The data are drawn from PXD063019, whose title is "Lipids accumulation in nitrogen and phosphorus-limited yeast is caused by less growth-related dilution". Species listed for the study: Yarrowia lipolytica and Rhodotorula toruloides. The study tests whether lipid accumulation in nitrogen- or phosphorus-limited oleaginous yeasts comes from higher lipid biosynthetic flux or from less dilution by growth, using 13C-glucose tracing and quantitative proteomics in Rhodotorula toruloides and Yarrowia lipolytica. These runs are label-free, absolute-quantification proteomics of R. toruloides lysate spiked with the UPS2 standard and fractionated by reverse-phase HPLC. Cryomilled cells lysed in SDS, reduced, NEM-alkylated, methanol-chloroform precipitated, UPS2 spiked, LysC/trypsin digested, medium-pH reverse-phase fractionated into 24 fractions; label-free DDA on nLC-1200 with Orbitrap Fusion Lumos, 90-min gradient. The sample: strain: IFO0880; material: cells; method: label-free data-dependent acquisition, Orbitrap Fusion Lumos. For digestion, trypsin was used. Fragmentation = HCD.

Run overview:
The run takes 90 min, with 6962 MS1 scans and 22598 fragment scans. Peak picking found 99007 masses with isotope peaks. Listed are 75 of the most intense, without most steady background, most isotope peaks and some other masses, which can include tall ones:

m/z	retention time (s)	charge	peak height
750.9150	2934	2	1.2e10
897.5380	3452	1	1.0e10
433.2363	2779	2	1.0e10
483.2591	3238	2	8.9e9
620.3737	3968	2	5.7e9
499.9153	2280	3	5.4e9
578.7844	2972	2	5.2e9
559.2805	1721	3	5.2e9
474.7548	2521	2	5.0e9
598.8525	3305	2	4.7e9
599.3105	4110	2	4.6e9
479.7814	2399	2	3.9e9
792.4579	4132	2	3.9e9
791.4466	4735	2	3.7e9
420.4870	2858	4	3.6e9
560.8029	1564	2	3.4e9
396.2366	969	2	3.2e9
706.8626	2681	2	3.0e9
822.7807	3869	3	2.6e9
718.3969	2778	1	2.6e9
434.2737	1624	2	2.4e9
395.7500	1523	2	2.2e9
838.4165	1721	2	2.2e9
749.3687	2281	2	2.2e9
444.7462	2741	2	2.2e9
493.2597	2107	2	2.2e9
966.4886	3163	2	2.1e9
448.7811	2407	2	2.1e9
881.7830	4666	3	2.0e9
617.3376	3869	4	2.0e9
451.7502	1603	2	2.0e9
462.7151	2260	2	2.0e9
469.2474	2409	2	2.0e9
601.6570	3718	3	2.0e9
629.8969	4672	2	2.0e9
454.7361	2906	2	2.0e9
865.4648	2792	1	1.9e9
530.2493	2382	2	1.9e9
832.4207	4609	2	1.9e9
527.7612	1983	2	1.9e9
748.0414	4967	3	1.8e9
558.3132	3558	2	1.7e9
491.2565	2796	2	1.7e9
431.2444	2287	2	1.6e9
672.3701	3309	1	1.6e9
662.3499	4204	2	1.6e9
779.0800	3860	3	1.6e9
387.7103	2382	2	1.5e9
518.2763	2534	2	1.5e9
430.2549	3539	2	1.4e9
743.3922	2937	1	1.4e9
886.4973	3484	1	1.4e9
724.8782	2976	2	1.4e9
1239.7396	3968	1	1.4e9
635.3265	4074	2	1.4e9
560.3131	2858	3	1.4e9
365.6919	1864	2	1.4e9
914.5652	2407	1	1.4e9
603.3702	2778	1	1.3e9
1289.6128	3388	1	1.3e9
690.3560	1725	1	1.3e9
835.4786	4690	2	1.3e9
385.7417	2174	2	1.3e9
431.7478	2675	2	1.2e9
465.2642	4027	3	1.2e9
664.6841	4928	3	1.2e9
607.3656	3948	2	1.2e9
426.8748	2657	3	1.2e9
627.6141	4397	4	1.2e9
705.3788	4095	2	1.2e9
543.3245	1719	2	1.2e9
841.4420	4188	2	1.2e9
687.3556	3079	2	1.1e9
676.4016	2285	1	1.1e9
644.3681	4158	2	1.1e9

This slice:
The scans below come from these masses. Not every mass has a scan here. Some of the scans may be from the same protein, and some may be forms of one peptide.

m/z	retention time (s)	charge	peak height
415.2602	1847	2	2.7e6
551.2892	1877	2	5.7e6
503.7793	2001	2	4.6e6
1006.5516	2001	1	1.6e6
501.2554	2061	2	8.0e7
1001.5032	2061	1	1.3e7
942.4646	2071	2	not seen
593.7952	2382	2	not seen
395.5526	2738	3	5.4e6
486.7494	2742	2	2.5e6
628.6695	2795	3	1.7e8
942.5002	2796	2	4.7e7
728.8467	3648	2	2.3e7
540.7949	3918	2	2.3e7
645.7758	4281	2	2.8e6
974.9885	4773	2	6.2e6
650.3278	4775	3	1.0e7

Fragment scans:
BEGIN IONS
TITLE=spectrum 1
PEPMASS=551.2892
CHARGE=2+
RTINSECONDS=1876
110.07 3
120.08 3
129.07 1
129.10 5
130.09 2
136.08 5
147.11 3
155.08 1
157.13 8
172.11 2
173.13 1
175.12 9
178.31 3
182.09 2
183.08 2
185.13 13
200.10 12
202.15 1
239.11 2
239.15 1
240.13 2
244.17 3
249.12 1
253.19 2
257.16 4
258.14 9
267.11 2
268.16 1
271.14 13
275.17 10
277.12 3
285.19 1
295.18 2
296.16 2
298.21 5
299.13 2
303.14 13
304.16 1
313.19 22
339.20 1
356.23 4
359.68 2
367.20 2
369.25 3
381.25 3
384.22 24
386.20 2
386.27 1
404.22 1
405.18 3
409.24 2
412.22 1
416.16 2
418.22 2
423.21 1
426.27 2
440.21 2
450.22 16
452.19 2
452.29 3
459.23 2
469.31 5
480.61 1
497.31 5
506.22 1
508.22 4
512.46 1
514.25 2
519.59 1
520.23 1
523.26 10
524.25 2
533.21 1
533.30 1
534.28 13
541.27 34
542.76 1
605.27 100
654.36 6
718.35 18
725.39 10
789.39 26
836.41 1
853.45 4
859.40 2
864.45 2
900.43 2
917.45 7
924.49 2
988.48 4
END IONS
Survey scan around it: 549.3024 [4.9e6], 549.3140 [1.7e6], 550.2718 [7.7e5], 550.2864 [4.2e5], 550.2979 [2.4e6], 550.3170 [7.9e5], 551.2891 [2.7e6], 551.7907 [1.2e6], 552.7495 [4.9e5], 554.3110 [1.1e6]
Explained peaks: 175.12 (y(1)+ +R), 304.16 (y(2)+ +E), 508.22 (y(4)+ +GM[Oxidation]), 605.27 (y(5)+ +P), 303.14 (y(5)++), 718.35 (y(6)+ +L), 359.68 (y(6)++), 789.39 (y(7)+ +A), 917.45 (y(8)+ +Q), 459.23 (y(8)++), 988.48 (y(9)+ +A), 185.13 (b(2)+ +IA), 313.19 (b(3)+ +Q), 384.22 (b(4)+ +A), 497.31 (b(5)+ +L), 541.27 (y(5)-CH4SO+), 271.14 (y(5)-CH4SO++), 654.36 (y(6)-CH4SO+), 725.39 (y(7)-CH4SO+), 853.45 (y(8)-CH4SO+), 900.43 (y(8)-NH3+), 450.22 (y(8)-H2O++), 924.49 (y(9)-CH4SO+), 295.18 (b(3)-H2O+), 296.16 (b(3)-NH3+), 367.20 (b(4)-NH3+), 157.13 (a(2)+), 285.19 (a(3)+), 356.23 (a(4)+), 469.31 (a(5)+), 155.08 (int(PG)), 172.11 (int(AQ-CO)), 200.10 (int(AQ)), 268.16 (int(LPG)), 339.20 (int(ALPG))
Proposed sequence: IAQALPGM[Oxidation]ER
Chance of being right: 99%
From: RAS small monomeric GTPase Rab6 (Rt10032_c08g3525, A0A511KGL5)

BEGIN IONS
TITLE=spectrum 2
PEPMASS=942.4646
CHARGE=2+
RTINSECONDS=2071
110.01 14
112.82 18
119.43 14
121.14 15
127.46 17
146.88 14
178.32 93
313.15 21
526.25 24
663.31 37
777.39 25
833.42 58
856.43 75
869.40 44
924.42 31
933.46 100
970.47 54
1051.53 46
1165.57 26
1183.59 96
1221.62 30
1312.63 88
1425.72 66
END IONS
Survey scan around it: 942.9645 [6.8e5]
Explained peaks: 526.25 (y(4)+), 663.31 (y(5)+ +H), 833.42 (y(7)+ +GL), 970.47 (y(8)+ +H), 1183.59 (y(11)+ +GGV), 1312.63 (y(12)+ +E), 1425.72 (y(13)+ +L), 777.39 (y(14)++ +Q), 856.43 (y(16)++ +SA), 1051.53 (b(11)+), 1221.62 (b(13)+ +GL), 869.40 (b(17)++), 1165.57 (y(11)-H2O+), 313.15 (b(4)-H2O+), 933.46 (precursor-H2O++)
Proposed sequence: TASAQLEGGVHGLHSYEK
Chance of being right: 99%
From: Inosine-5'-monophosphate dehydrogenase (FGENESH: predicted gene_1.27, A0A0K3CAJ2)

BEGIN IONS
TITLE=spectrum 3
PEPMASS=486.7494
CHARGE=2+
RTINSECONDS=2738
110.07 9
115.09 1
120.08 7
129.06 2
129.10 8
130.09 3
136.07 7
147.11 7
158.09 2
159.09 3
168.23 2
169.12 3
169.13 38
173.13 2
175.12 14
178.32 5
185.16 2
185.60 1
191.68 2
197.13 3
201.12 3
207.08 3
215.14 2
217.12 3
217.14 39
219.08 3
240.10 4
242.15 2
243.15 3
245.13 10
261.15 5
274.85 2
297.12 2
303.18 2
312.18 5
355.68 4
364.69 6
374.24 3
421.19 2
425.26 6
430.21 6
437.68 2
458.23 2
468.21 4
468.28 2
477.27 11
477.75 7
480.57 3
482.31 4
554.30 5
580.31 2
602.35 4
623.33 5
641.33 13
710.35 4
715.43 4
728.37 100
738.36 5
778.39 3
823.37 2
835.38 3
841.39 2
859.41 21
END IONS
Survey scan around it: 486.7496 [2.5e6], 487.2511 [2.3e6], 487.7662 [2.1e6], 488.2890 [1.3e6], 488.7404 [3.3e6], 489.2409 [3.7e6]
Explained peaks: 175.12 (y(1)+ +R), 312.18 (y(2)+ +H), 425.26 (y(3)+ +L), 554.30 (y(4)+ +E), 641.33 (y(5)+ +S), 728.37 (y(6)+ +S), 364.69 (y(6)++), 859.41 (y(7)+ +M), 430.21 (y(7)++), 245.13 (b(2)+ +LM), 158.09 (y(1)-NH3+), 710.35 (y(6)-H2O+), 355.68 (y(6)-H2O++), 841.39 (y(7)-H2O+), 217.14 (a(2)+), 477.75 (precursor-H2O++), 219.08 (int(MS)), 110.07 (imm(H))
Proposed sequence: LMSSELHR
Chance of being right: 99%
From: RHTO0S11e02806g1_1 (RHTO0S_11e02806g, A0A061B6U2)

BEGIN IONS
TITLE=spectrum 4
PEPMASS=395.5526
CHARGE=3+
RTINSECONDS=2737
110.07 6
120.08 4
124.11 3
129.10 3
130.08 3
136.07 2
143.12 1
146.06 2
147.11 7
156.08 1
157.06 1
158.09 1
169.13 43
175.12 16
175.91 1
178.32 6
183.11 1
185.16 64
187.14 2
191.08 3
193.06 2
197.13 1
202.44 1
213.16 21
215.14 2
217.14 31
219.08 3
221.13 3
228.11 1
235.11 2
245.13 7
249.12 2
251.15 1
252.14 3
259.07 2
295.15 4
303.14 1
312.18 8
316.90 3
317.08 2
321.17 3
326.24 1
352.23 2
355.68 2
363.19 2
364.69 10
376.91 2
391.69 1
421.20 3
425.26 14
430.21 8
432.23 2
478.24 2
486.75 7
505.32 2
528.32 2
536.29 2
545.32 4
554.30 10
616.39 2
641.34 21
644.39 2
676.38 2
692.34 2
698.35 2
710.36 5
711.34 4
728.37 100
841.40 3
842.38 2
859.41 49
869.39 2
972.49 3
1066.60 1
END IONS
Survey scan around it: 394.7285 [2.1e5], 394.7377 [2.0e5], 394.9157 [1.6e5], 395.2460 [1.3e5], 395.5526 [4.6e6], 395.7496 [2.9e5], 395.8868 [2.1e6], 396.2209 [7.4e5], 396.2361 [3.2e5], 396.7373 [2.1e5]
Against scan 3, the neutral mass is about 212.15 Da heavier. The peaks in common include scan 3's y(2)+, y(3)+, y(4)+, y(5)+, y(6)+, y(6)++, y(7)+ and y(7)++.
Explained peaks: 175.12 (y(1)+ +R), 312.18 (y(2)+ +H), 425.26 (y(3)+ +L), 554.30 (y(4)+ +E), 641.34 (y(5)+ +S), 321.17 (y(5)++), 728.37 (y(6)+ +S), 364.69 (y(6)++), 859.41 (y(7)+ +M), 430.21 (y(7)++), 972.49 (y(8)+ +L), 486.75 (y(8)++), 536.29 (y(9)++ +V), 213.16 (b(2)+ +IV), 326.24 (b(3)+ +L), 158.09 (y(1)-NH3+), 295.15 (y(2)-NH3+), 710.36 (y(6)-H2O+), 711.34 (y(6)-NH3+), 355.68 (y(6)-H2O++), 841.40 (y(7)-H2O+), 842.38 (y(7)-NH3+), 421.20 (y(7)-H2O++), 478.24 (y(8)-NH3++), 185.16 (a(2)+), 191.08 (int(MS-CO)), 217.14 (int(LM-CO)), 219.08 (int(MS)), 245.13 (int(LM)), 251.15 (int(LH)), 110.07 (imm(H))
Proposed sequence: IVLMSSELHR
Chance of being right: 99%
From: RHTO0S11e02806g1_1 (RHTO0S_11e02806g, A0A061B6U2)

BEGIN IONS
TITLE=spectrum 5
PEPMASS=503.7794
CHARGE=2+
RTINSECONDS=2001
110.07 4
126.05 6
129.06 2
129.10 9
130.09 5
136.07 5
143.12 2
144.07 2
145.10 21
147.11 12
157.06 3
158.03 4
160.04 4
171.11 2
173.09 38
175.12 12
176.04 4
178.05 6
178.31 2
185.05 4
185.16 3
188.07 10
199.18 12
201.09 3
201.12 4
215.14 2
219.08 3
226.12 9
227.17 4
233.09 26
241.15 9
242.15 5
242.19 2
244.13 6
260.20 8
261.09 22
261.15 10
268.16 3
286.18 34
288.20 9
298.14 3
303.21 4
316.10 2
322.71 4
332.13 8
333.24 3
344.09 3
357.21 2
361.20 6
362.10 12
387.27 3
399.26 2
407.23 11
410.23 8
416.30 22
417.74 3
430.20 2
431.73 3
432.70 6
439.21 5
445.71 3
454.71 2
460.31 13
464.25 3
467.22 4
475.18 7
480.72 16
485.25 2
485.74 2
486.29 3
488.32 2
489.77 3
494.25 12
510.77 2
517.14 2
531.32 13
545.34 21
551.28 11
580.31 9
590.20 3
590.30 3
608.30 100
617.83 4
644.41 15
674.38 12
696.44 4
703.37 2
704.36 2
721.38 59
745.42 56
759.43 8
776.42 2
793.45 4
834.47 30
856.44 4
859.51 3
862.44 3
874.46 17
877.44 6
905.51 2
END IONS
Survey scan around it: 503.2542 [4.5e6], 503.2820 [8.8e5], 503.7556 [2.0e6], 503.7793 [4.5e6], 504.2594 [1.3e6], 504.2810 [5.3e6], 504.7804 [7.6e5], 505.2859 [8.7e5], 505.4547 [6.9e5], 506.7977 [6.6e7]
Explained peaks: 175.12 (y(1)+ +R), 464.25 (y(4)+ +TTS), 551.28 (y(5)+ +S), 608.30 (y(6)+ +G), 721.38 (y(7)+ +L), 834.47 (y(8)+ +L), 417.74 (y(8)++), 905.51 (y(9)+ +A), 173.09 (b(2)+ +TA), 286.18 (b(3)+ +L), 399.26 (b(4)+ +L), 703.37 (y(7)-H2O+), 704.36 (y(7)-NH3+), 268.16 (b(3)-H2O+), 145.10 (a(2)+), 143.12 (int(LG-CO)), 171.11 (int(LG)), 199.18 (int(LL-CO)), 227.17 (int(LL))
Proposed sequence: TALLGSTTSR
Chance of being right: 99%
From: Uncharacterized protein (AAT19DRAFT_11598, A0A2S9ZW12)

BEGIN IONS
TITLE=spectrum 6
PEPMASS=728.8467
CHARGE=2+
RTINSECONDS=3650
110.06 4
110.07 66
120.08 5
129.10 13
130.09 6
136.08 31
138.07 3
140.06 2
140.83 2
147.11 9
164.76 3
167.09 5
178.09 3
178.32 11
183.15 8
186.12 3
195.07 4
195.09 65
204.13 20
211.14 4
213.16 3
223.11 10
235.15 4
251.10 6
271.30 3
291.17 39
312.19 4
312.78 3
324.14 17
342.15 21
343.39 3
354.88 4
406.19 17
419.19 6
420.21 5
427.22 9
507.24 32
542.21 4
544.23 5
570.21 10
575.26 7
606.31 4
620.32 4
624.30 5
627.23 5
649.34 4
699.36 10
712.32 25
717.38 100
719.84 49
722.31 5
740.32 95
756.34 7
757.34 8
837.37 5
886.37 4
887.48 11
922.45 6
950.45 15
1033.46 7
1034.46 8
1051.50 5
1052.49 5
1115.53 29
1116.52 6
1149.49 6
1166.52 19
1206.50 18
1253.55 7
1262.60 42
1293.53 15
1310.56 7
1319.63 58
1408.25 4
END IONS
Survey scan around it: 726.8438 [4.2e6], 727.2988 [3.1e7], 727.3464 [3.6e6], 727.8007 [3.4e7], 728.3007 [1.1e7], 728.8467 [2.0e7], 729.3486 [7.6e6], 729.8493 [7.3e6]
Explained peaks: 147.11 (y(1)+ +K), 204.13 (y(2)+ +G), 291.17 (y(3)+ +S), 406.19 (y(4)+ +D), 507.24 (y(5)+ +T), 620.32 (y(6)+ +I), 717.38 (y(7)+ +P), 887.48 (y(9)+ +GI), 1115.53 (y(10)+ +C[Nethylmaleimide]), 1262.60 (y(11)+ +F), 1319.63 (y(12)+ +G), 195.09 (b(2)+ +HG), 342.15 (b(3)+ +F), 570.21 (b(4)+ +C[Nethylmaleimide]), 627.23 (b(5)+ +G), 740.32 (b(6)+ +I), 837.37 (b(7)+ +P), 419.19 (b(7)++), 950.45 (b(8)+ +I), 1051.50 (b(9)+ +T), 1166.52 (b(10)+ +D), 1253.55 (b(11)+ +S), 1310.56 (b(12)+ +G), 129.10 (y(1)-H2O+), 130.09 (y(1)-NH3+), 186.12 (y(2)-H2O+), 699.36 (y(7)-H2O+), 324.14 (b(3)-H2O+), 722.31 (b(6)-H2O+), 167.09 (a(2)+), 542.21 (a(4)+), 712.32 (a(6)+), 719.84 (precursor-H2O++), 183.15 (int(IP-CO)), 211.14 (int(IP)), 312.19 (int(PIT)), 427.22 (int(PITD)), 110.07 (imm(H)), 120.08 (imm(F))
Proposed sequence: HGFC[Nethylmaleimide]GIPITDSGK
Chance of being right: 99%
From: Inosine-5'-monophosphate dehydrogenase (FGENESH: predicted gene_1.27, A0A0K3CAJ2)

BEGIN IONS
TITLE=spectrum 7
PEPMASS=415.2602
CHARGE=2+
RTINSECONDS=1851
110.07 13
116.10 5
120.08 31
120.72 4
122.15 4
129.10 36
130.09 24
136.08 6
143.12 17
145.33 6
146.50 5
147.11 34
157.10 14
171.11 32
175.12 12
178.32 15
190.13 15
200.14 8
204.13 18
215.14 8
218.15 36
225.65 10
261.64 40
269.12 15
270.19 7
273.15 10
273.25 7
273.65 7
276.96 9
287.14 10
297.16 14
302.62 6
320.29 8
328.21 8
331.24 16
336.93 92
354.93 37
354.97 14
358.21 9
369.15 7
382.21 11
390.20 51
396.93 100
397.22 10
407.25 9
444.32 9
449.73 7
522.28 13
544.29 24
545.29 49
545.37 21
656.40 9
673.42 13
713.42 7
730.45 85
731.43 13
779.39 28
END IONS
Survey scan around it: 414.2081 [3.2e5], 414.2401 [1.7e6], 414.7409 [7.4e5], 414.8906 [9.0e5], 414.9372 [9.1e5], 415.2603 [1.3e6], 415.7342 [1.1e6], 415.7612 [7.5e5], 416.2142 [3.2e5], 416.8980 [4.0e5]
Explained peaks: 147.11 (y(1)+ +K), 218.15 (y(2)+ +A), 331.24 (y(3)+ +I), 444.32 (y(4)+ +L), 545.37 (y(5)+ +T), 673.42 (y(6)+ +Q), 730.45 (y(7)+ +G), 157.10 (b(2)+ +VG), 130.09 (y(1)-NH3+), 200.14 (y(2)-H2O+), 656.40 (y(6)-NH3+), 328.21 (y(6)-H2O++), 713.42 (y(7)-NH3+), 129.10 (a(2)+), 269.12 (int(GQT-H2O)), 287.14 (int(GQT))
Proposed sequence: VGQTLIAK
Chance of being right: 99%
From: RHTO0S11e02806g1_1 (RHTO0S_11e02806g, A0A061B6U2)

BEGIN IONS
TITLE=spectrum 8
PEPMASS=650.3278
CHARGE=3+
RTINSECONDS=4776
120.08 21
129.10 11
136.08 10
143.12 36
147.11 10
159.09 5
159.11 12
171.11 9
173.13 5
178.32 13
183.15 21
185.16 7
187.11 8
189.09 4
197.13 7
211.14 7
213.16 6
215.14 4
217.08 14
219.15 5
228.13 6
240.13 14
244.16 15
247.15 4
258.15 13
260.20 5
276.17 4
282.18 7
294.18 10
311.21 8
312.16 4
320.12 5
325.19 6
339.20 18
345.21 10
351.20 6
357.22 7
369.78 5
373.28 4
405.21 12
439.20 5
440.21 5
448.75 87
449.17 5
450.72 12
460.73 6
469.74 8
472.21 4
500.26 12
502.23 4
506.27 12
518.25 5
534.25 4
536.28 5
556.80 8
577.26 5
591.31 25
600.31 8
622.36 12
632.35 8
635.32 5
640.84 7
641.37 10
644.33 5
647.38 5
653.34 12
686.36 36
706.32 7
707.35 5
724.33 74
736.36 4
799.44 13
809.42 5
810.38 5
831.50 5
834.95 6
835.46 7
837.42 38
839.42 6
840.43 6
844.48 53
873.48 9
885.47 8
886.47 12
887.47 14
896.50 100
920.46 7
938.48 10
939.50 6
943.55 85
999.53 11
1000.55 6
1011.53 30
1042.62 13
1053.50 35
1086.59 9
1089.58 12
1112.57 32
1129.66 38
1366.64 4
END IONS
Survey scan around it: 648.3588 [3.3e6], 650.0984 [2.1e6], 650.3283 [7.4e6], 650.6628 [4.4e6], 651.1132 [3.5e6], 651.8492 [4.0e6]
Explained peaks: 147.11 (y(1)+ +K), 244.16 (y(2)+ +P), 345.21 (y(3)+ +T), 686.36 (y(5)+ +C[Nethylmaleimide]L), 799.44 (y(6)+ +I), 896.50 (y(7)+ +P), 448.75 (y(7)++), 1011.53 (y(8)+ +D), 506.27 (y(8)++), 1112.57 (y(9)+ +T), 556.80 (y(9)++), 276.17 (b(2)+ +KF), 405.21 (b(3)+ +E), 577.26 (b(5)+ +N[Deamidated]G), 724.33 (b(6)+ +F), 837.42 (b(7)+ +I), 938.48 (b(8)+ +T), 469.74 (b(8)++), 1053.50 (b(9)+ +D), 129.10 (y(1)-H2O+), 502.23 (b(4)-H2O+), 706.32 (b(6)-H2O+), 920.46 (b(8)-H2O+), 460.73 (b(8)-H2O++), 518.25 (b(9)-H2O++), 809.42 (a(7)+), 644.33 (precursor-H2O+++), 183.15 (int(PI-CO)), 189.09 (int(TD-CO)), 211.14 (int(PI)), 217.08 (int(TD)), 320.12 (int(N[Deamidated]GF)), 439.20 (int(PIC[Nethylmaleimide])), 449.17 (int(FEN[Deamidated]G)), 120.08 (imm(F))
Proposed sequence: KFEN[Deamidated]GFITDPIC[Nethylmaleimide]LTPK
Chance of being right: 95%
From: Inosine-5'-monophosphate dehydrogenase (FGENESH: predicted gene_1.27, A0A0K3CAJ2)

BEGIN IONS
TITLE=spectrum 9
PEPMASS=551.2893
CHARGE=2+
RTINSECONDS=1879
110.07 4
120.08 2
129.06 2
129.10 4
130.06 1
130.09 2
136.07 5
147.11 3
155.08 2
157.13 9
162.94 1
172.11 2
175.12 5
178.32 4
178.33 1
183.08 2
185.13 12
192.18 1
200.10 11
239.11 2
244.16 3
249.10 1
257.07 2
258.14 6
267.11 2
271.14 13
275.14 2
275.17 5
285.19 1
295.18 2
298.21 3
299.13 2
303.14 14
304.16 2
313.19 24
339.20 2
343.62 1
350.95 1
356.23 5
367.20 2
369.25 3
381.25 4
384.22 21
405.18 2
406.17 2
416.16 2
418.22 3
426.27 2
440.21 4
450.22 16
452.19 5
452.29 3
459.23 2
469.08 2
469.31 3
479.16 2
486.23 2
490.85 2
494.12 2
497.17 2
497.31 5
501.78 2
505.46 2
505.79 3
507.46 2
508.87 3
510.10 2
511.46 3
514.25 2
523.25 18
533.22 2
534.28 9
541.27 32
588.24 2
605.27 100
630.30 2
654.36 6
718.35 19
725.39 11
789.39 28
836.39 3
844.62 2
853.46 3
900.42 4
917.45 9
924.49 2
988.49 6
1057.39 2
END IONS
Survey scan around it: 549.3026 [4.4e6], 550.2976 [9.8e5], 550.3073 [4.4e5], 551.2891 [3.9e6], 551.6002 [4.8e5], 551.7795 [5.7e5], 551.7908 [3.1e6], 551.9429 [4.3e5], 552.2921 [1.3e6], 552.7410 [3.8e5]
The same precursor as scan 1 and at about the same time. Shared peaks include that scan's y(2)+, y(5)+, y(5)++, y(6)+, y(7)+, y(8)+, y(8)++ and y(9)+.
Explained peaks: 175.12 (y(1)+ +R), 304.16 (y(2)+ +E), 605.27 (y(5)+ +PGM[Oxidation]), 303.14 (y(5)++), 718.35 (y(6)+ +L), 789.39 (y(7)+ +A), 917.45 (y(8)+ +Q), 459.23 (y(8)++), 988.49 (y(9)+ +A), 185.13 (b(2)+ +IA), 313.19 (b(3)+ +Q), 384.22 (b(4)+ +A), 497.31 (b(5)+ +L), 541.27 (y(5)-CH4SO+), 588.24 (y(5)-NH3+), 271.14 (y(5)-CH4SO++), 654.36 (y(6)-CH4SO+), 725.39 (y(7)-CH4SO+), 900.42 (y(8)-NH3+), 450.22 (y(8)-H2O++), 924.49 (y(9)-CH4SO+), 486.23 (y(9)-NH3++), 295.18 (b(3)-H2O+), 367.20 (b(4)-NH3+), 157.13 (a(2)+), 285.19 (a(3)+), 356.23 (a(4)+), 469.31 (a(5)+), 155.08 (int(PG)), 172.11 (int(AQ-CO)), 200.10 (int(AQ)), 339.20 (int(ALPG))
Proposed sequence: IAQALPGM[Oxidation]ER
Chance of being right: 99%
From: RAS small monomeric GTPase Rab6 (Rt10032_c08g3525, A0A511KGL5)

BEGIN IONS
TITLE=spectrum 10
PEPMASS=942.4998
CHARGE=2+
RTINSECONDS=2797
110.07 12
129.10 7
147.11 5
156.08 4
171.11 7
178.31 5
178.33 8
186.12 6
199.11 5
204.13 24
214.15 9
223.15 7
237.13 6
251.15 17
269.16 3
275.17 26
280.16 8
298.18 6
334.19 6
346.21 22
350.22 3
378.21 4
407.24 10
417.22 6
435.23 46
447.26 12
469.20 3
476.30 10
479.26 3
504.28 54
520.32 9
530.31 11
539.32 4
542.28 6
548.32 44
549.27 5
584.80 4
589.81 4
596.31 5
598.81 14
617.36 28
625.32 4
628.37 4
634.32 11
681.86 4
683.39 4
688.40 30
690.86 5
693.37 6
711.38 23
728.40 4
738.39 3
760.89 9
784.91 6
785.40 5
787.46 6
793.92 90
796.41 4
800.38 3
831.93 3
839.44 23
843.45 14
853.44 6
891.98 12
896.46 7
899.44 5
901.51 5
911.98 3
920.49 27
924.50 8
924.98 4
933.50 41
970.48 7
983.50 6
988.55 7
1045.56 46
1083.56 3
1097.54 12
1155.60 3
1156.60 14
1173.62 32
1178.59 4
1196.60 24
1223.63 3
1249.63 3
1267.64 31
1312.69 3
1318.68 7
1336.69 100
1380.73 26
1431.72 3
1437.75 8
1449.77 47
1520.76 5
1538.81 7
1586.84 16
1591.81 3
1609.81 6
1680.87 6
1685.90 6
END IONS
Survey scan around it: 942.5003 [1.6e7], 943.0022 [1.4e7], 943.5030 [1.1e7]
Explained peaks: 147.11 (y(1)+ +K), 204.13 (y(2)+ +G), 275.17 (y(3)+ +A), 346.21 (y(4)+ +A), 447.26 (y(5)+ +T), 504.28 (y(6)+ +G), 617.36 (y(7)+ +L), 688.40 (y(8)+ +A), 787.46 (y(9)+ +V), 901.51 (y(10)+ +N), 988.55 (y(11)+ +S), 1045.56 (y(12)+ +G), 1173.62 (y(13)+ +Q), 1336.69 (y(14)+ +Y), 1449.77 (y(15)+ +L), 1586.84 (y(16)+ +H), 793.92 (y(16)++), 1685.90 (y(17)+ +V), 843.45 (y(17)++), 891.98 (y(18)++ +P), 199.11 (b(2)+ +TP), 298.18 (b(3)+ +V), 435.23 (b(4)+ +H), 548.32 (b(5)+ +L), 711.38 (b(6)+ +Y), 839.44 (b(7)+ +Q), 896.46 (b(8)+ +G), 983.50 (b(9)+ +S), 1097.54 (b(10)+ +N), 549.27 (b(10)++), 1196.60 (b(11)+ +V), 598.81 (b(11)++), 1267.64 (b(12)+ +A), 634.32 (b(12)++), 1380.73 (b(13)+ +L), 690.86 (b(13)++), 1437.75 (b(14)+ +G), 1538.81 (b(15)+ +T), 1609.81 (b(16)+ +A), 1680.87 (b(17)+ +A), 129.10 (y(1)-H2O+), 186.12 (y(2)-H2O+), 1155.60 (y(13)-H2O+), 1156.60 (y(13)-NH3+), 1318.68 (y(14)-H2O+), 784.91 (y(16)-H2O++), 785.40 (y(16)-NH3++), 280.16 (b(3)-H2O+), 417.22 (b(4)-H2O+), 530.31 (b(5)-H2O+), 693.37 (b(6)-H2O+), 1178.59 (b(11)-H2O+), 589.81 (b(11)-H2O++), 1249.63 (b(12)-H2O+), 625.32 (b(12)-H2O++), 681.86 (b(13)-H2O++), 760.89 (b(15)-H2O++), 1591.81 (b(16)-H2O+), 796.41 (b(16)-H2O++), 831.93 (b(17)-H2O++), 171.11 (a(2)+), 407.24 (a(4)+), 520.32 (a(5)+), 683.39 (a(6)+), 933.50 (precursor-H2O++), 223.15 (int(HL-CO)), 237.13 (int(VH)), 251.15 (int(HL)), 334.19 (int(PVH)), 350.22 (int(VHL)), 738.39 (int(PVHLYQ)), 110.07 (imm(H))
Proposed sequence: TPVHLYQGSNVALGTAAGK
Chance of being right: 99%
From: 60S ribosomal protein L30 (AAT19DRAFT_8647, A0A2T0AHU8)

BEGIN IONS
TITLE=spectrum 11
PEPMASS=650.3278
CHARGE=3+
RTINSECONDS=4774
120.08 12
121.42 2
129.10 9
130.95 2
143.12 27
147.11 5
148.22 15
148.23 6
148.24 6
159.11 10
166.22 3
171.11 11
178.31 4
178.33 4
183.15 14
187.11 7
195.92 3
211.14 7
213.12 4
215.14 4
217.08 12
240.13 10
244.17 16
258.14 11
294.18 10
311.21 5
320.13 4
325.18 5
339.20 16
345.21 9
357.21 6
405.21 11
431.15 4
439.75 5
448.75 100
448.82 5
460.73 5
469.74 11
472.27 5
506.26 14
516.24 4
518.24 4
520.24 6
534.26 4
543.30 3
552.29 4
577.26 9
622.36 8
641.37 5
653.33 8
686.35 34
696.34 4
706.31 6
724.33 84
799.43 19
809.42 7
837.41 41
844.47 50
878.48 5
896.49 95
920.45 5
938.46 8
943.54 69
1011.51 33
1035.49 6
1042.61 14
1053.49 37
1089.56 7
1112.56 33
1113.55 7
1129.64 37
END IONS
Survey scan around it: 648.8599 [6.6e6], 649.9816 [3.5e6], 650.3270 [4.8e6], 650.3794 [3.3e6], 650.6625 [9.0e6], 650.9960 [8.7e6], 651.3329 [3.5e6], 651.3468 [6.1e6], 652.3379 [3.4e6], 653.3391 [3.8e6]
Same precursor as scan 8 and at about the same time. The peaks in common include that scan's y(3)+, y(5)+, y(6)+, y(7)+, y(7)++, y(8)+, y(8)++ and y(9)+.
Explained peaks: 147.11 (y(1)+ +K), 244.17 (y(2)+ +P), 345.21 (y(3)+ +T), 686.35 (y(5)+ +C[Nethylmaleimide]L), 799.43 (y(6)+ +I), 896.49 (y(7)+ +P), 448.75 (y(7)++), 1011.51 (y(8)+ +D), 506.26 (y(8)++), 1112.56 (y(9)+ +T), 405.21 (b(3)+ +KFE), 520.24 (b(4)+ +N[Deamidated]), 577.26 (b(5)+ +G), 724.33 (b(6)+ +F), 837.41 (b(7)+ +I), 938.46 (b(8)+ +T), 469.74 (b(8)++), 1053.49 (b(9)+ +D), 129.10 (y(1)-H2O+), 878.48 (y(7)-H2O+), 439.75 (y(7)-H2O++), 706.31 (b(6)-H2O+), 920.45 (b(8)-H2O+), 460.73 (b(8)-H2O++), 518.24 (b(9)-H2O++), 696.34 (a(6)+), 809.42 (a(7)+), 183.15 (int(PI-CO)), 211.14 (int(PI)), 215.14 (int(IT)), 217.08 (int(TD)), 320.13 (int(N[Deamidated]GF)), 552.29 (int(PIC[Nethylmaleimide]L)), 653.33 (int(PIC[Nethylmaleimide]LT)), 120.08 (imm(F))
Proposed sequence: KFEN[Deamidated]GFITDPIC[Nethylmaleimide]LTPK
Chance of being right: 98%
From: Inosine-5'-monophosphate dehydrogenase (FGENESH: predicted gene_1.27, A0A0K3CAJ2)

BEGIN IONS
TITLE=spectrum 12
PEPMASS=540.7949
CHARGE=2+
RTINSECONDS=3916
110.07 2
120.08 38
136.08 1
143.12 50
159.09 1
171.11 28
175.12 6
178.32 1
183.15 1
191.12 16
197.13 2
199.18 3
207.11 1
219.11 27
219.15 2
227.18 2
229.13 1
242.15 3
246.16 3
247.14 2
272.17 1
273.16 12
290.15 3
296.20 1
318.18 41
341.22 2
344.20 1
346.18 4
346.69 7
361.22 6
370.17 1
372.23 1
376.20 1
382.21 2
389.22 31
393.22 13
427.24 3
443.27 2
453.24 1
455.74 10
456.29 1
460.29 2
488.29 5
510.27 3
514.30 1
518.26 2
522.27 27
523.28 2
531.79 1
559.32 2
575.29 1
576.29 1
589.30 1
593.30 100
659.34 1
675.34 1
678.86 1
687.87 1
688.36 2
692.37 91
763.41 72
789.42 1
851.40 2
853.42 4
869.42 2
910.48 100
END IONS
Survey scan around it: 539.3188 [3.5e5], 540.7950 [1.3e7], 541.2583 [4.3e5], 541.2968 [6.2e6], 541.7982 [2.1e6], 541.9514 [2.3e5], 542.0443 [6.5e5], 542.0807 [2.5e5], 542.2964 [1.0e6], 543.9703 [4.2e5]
Explained peaks: 175.12 (y(1)+ +R), 246.16 (y(2)+ +A), 393.22 (y(3)+ +F), 522.27 (y(4)+ +E), 593.30 (y(5)+ +A), 692.37 (y(6)+ +V), 346.69 (y(6)++), 763.41 (y(7)+ +A), 382.21 (y(7)++), 910.48 (y(8)+ +F), 455.74 (y(8)++), 171.11 (b(2)+ +AV), 318.18 (b(3)+ +F), 389.22 (b(4)+ +A), 488.29 (b(5)+ +V), 559.32 (b(6)+ +A), 688.36 (b(7)+ +E), 229.13 (y(2)-NH3+), 376.20 (y(3)-NH3+), 575.29 (y(5)-H2O+), 675.34 (y(6)-NH3+), 143.12 (a(2)+), 361.22 (a(4)+), 460.29 (a(5)+), 531.79 (precursor-H2O++), 191.12 (int(FA-CO)), 219.11 (int(FA)), 219.15 (int(VF-CO)), 242.15 (int(AVA)), 247.14 (int(VF)), 120.08 (imm(F))
Proposed sequence: AVFAVAEFAR
Chance of being right: 99%
From: Inosine-5'-monophosphate dehydrogenase (FGENESH: predicted gene_1.27, A0A0K3CAJ2)

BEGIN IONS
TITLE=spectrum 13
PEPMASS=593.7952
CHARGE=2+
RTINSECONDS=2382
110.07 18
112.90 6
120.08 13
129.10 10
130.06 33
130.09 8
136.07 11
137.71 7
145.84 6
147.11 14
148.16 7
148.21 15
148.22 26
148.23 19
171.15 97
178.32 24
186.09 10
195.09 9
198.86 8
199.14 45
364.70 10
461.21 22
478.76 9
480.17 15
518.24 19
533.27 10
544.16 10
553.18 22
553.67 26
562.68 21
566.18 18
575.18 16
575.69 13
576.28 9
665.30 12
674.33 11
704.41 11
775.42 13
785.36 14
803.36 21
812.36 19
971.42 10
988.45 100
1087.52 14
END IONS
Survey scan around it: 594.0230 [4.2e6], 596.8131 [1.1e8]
Explained peaks: 461.21 (y(4)+), 518.24 (y(5)+ +G), 674.33 (y(7)+ +GV), 803.36 (y(8)+ +E), 988.45 (y(10)+ +GQ), 1087.52 (y(11)+ +V), 199.14 (b(2)+ +VV), 785.36 (y(8)-H2O+), 971.42 (y(10)-NH3+), 171.15 (a(2)+), 186.09 (int(GQ)), 195.09 (int(GH)), 110.07 (imm(H)), 120.08 (imm(F))
Proposed sequence: VVGQEGVGHFSA
Chance of being right: 99%
From: RHTO0S11e02806g1_1 (RHTO0S_11e02806g, A0A061B6U2)

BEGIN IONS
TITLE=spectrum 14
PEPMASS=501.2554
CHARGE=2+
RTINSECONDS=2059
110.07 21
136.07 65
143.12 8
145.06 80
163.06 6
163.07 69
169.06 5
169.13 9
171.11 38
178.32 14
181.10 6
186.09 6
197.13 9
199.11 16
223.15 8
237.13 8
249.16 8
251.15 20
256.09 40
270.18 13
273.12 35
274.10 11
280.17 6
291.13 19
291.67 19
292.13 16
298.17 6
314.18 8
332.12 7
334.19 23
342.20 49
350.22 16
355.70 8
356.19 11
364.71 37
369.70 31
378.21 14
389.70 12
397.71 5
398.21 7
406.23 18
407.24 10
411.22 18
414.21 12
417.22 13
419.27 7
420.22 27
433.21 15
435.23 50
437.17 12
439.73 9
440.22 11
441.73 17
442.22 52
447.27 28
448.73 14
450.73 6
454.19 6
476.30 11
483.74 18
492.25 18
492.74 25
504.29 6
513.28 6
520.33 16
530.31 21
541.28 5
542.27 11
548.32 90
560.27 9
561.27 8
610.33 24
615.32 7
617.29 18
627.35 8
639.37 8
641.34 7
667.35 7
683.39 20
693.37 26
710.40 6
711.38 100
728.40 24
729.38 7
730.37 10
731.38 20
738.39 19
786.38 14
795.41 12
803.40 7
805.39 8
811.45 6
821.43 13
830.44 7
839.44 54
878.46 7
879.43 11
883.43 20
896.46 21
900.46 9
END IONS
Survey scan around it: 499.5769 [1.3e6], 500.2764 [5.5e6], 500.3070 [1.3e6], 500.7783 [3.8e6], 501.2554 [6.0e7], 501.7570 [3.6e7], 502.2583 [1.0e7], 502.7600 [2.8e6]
Compared with scan 10, the neutral mass is about 882.49 Da lighter. Recurring here: scan 10's b(2)+, b(3)+, b(4)+, b(5)+, b(6)+, b(7)+ and b(8)+. Moved by the same mass, divided by the ion's charge: that scan's y(12)+ to 163.07 (y(2)+ here), y(13)+ to 291.13 (y(3)+ here), y(14)+ to 454.19 (y(4)+ here), y(17)+ to 803.40 (y(7)+ here), y(18)++ to 450.73 (y(8)++ here).
Explained peaks: 163.07 (y(2)+ +GS), 291.13 (y(3)+ +Q), 454.19 (y(4)+ +Y), 803.40 (y(7)+ +VHL), 900.46 (y(8)+ +P), 450.73 (y(8)++), 199.11 (b(2)+ +TP), 298.17 (b(3)+ +V), 435.23 (b(4)+ +H), 548.32 (b(5)+ +L), 711.38 (b(6)+ +Y), 356.19 (b(6)++), 839.44 (b(7)+ +Q), 420.22 (b(7)++), 896.46 (b(8)+ +G), 448.73 (b(8)++), 145.06 (y(2)-H2O+), 273.12 (y(3)-H2O+), 274.10 (y(3)-NH3+), 437.17 (y(4)-NH3+), 786.38 (y(7)-NH3+), 883.43 (y(8)-NH3+), 441.73 (y(8)-H2O++), 442.22 (y(8)-NH3++), 181.10 (b(2)-H2O+), 280.17 (b(3)-H2O+), 417.22 (b(4)-H2O+), 530.31 (b(5)-H2O+), 693.37 (b(6)-H2O+), 821.43 (b(7)-H2O+), 411.22 (b(7)-H2O++), 879.43 (b(8)-NH3+), 439.73 (b(8)-H2O++), 440.22 (b(8)-NH3++), 171.11 (a(2)+), 270.18 (a(3)+), 407.24 (a(4)+), 520.33 (a(5)+), 683.39 (a(6)+), 811.45 (a(7)+), 492.25 (precursor-H2O++), 492.74 (precursor-NH3++), 169.13 (int(PV-CO)), 186.09 (int(QG)), 197.13 (int(PV)), 223.15 (int(HL-CO)), 237.13 (int(VH)), 251.15 (int(HL)), 292.13 (int(YQ)), 334.19 (int(PVH)), 350.22 (int(VHL)), 414.21 (int(HLY)), 447.27 (int(PVHL)), 513.28 (int(VHLY)), 542.27 (int(HLYQ)), 610.33 (int(PVHLY)), 738.39 (int(PVHLYQ)), 110.07 (imm(H)), 136.07 (imm(Y))
Proposed sequence: TPVHLYQGS
Chance of being right: 99%
From: 60S ribosomal protein L30 (AAT19DRAFT_8647, A0A2T0AHU8)

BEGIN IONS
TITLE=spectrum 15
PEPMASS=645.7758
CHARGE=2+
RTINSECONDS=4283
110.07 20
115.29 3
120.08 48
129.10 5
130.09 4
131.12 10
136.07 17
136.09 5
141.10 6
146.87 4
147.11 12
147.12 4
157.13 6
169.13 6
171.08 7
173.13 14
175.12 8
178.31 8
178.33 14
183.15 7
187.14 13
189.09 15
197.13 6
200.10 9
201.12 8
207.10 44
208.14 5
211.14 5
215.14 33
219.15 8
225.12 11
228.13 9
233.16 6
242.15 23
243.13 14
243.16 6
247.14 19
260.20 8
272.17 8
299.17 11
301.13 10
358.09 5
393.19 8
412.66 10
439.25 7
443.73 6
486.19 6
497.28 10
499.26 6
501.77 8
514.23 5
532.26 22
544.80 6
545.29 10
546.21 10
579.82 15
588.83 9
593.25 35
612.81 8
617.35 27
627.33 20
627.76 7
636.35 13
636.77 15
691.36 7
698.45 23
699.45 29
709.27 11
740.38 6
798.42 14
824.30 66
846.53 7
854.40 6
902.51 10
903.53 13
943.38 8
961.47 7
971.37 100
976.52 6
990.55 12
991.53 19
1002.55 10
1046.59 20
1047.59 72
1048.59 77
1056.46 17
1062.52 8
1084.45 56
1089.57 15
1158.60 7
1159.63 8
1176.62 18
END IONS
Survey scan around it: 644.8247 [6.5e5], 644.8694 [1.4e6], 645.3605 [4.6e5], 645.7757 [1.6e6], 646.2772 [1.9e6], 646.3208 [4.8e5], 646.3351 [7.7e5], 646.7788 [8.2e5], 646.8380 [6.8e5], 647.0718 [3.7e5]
Explained peaks: 207.10 (y(2)+ +TS), 301.13 (b(2)+ +HY), 546.21 (b(4)+ +NM), 709.27 (b(5)+ +Y), 824.30 (b(6)+ +D), 412.66 (b(6)++), 971.37 (b(7)+ +F), 486.19 (b(7)++), 1084.45 (b(8)+ +L), 593.25 (b(9)++ +T), 189.09 (y(2)-H2O+), 1056.46 (a(8)+), 636.77 (precursor-H2O++), 110.07 (imm(H)), 120.08 (imm(F)), 136.07 (imm(Y))
Proposed sequence: HYNMYDFLTS
Chance of being right: 99%
From: S-formylglutathione hydrolase (FGENESH: predicted gene_10.302, A0A0K3CIW3)

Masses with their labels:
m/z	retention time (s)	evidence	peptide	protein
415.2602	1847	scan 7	VGQTLIAK	RHTO0S11e02806g1_1 (A0A061B6U2)
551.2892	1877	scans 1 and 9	IAQALPGM[Oxidation]ER	RAS small monomeric GTPase Rab6 (A0A511KGL5)
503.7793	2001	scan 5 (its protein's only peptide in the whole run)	TALLGSTTSR	Uncharacterized protein (A0A2S9ZW12) (rests on one peptide)
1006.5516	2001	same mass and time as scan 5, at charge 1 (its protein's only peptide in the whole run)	TALLGSTTSR	Uncharacterized protein (A0A2S9ZW12) (rests on one peptide)
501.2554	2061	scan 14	TPVHLYQGS	60S ribosomal protein L30 (A0A2T0AHU8)
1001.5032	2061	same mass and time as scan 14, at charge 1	TPVHLYQGS	60S ribosomal protein L30 (A0A2T0AHU8)
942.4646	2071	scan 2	TASAQLEGGVHGLHSYEK	Inosine-5'-monophosphate dehydrogenase (A0A0K3CAJ2)
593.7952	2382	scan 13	VVGQEGVGHFSA	RHTO0S11e02806g1_1 (A0A061B6U2)
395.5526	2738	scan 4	IVLMSSELHR	RHTO0S11e02806g1_1 (A0A061B6U2)
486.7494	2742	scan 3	LMSSELHR	RHTO0S11e02806g1_1 (A0A061B6U2)
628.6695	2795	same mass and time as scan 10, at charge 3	TPVHLYQGSNVALGTAAGK	60S ribosomal protein L30 (A0A2T0AHU8)
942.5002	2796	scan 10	TPVHLYQGSNVALGTAAGK	60S ribosomal protein L30 (A0A2T0AHU8)
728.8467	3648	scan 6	HGFC[Nethylmaleimide]GIPITDSGK	Inosine-5'-monophosphate dehydrogenase (A0A0K3CAJ2)
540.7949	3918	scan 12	AVFAVAEFAR	Inosine-5'-monophosphate dehydrogenase (A0A0K3CAJ2)
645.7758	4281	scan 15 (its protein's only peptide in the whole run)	HYNMYDFLTS	S-formylglutathione hydrolase (A0A0K3CIW3) (rests on one peptide)
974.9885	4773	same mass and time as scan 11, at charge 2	KFEN[Deamidated]GFITDPIC[Nethylmaleimide]LTPK	Inosine-5'-monophosphate dehydrogenase (A0A0K3CAJ2)
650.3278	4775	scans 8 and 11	KFEN[Deamidated]GFITDPIC[Nethylmaleimide]LTPK	Inosine-5'-monophosphate dehydrogenase (A0A0K3CAJ2)

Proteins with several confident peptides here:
- Scans 2, 6, 8, 11 and 12: 4 peptides of Inosine-5'-monophosphate dehydrogenase (FGENESH: predicted gene_1.27, A0A0K3CAJ2). These scans cover residues 116-131, 144-156, 351-360 and 511-528 of its 532 residues.
- Scans 3, 4, 7 and 13: 4 peptides of RHTO0S11e02806g1_1 (RHTO0S_11e02806g, A0A061B6U2). These scans cover residues 188-197, 233-240 and 354-365 of its 365 residues.
- Scans 10 and 14: 2 peptides of 60S ribosomal protein L30 (AAT19DRAFT_8647, A0A2T0AHU8). These scans cover residues 262-280 of its 302 residues.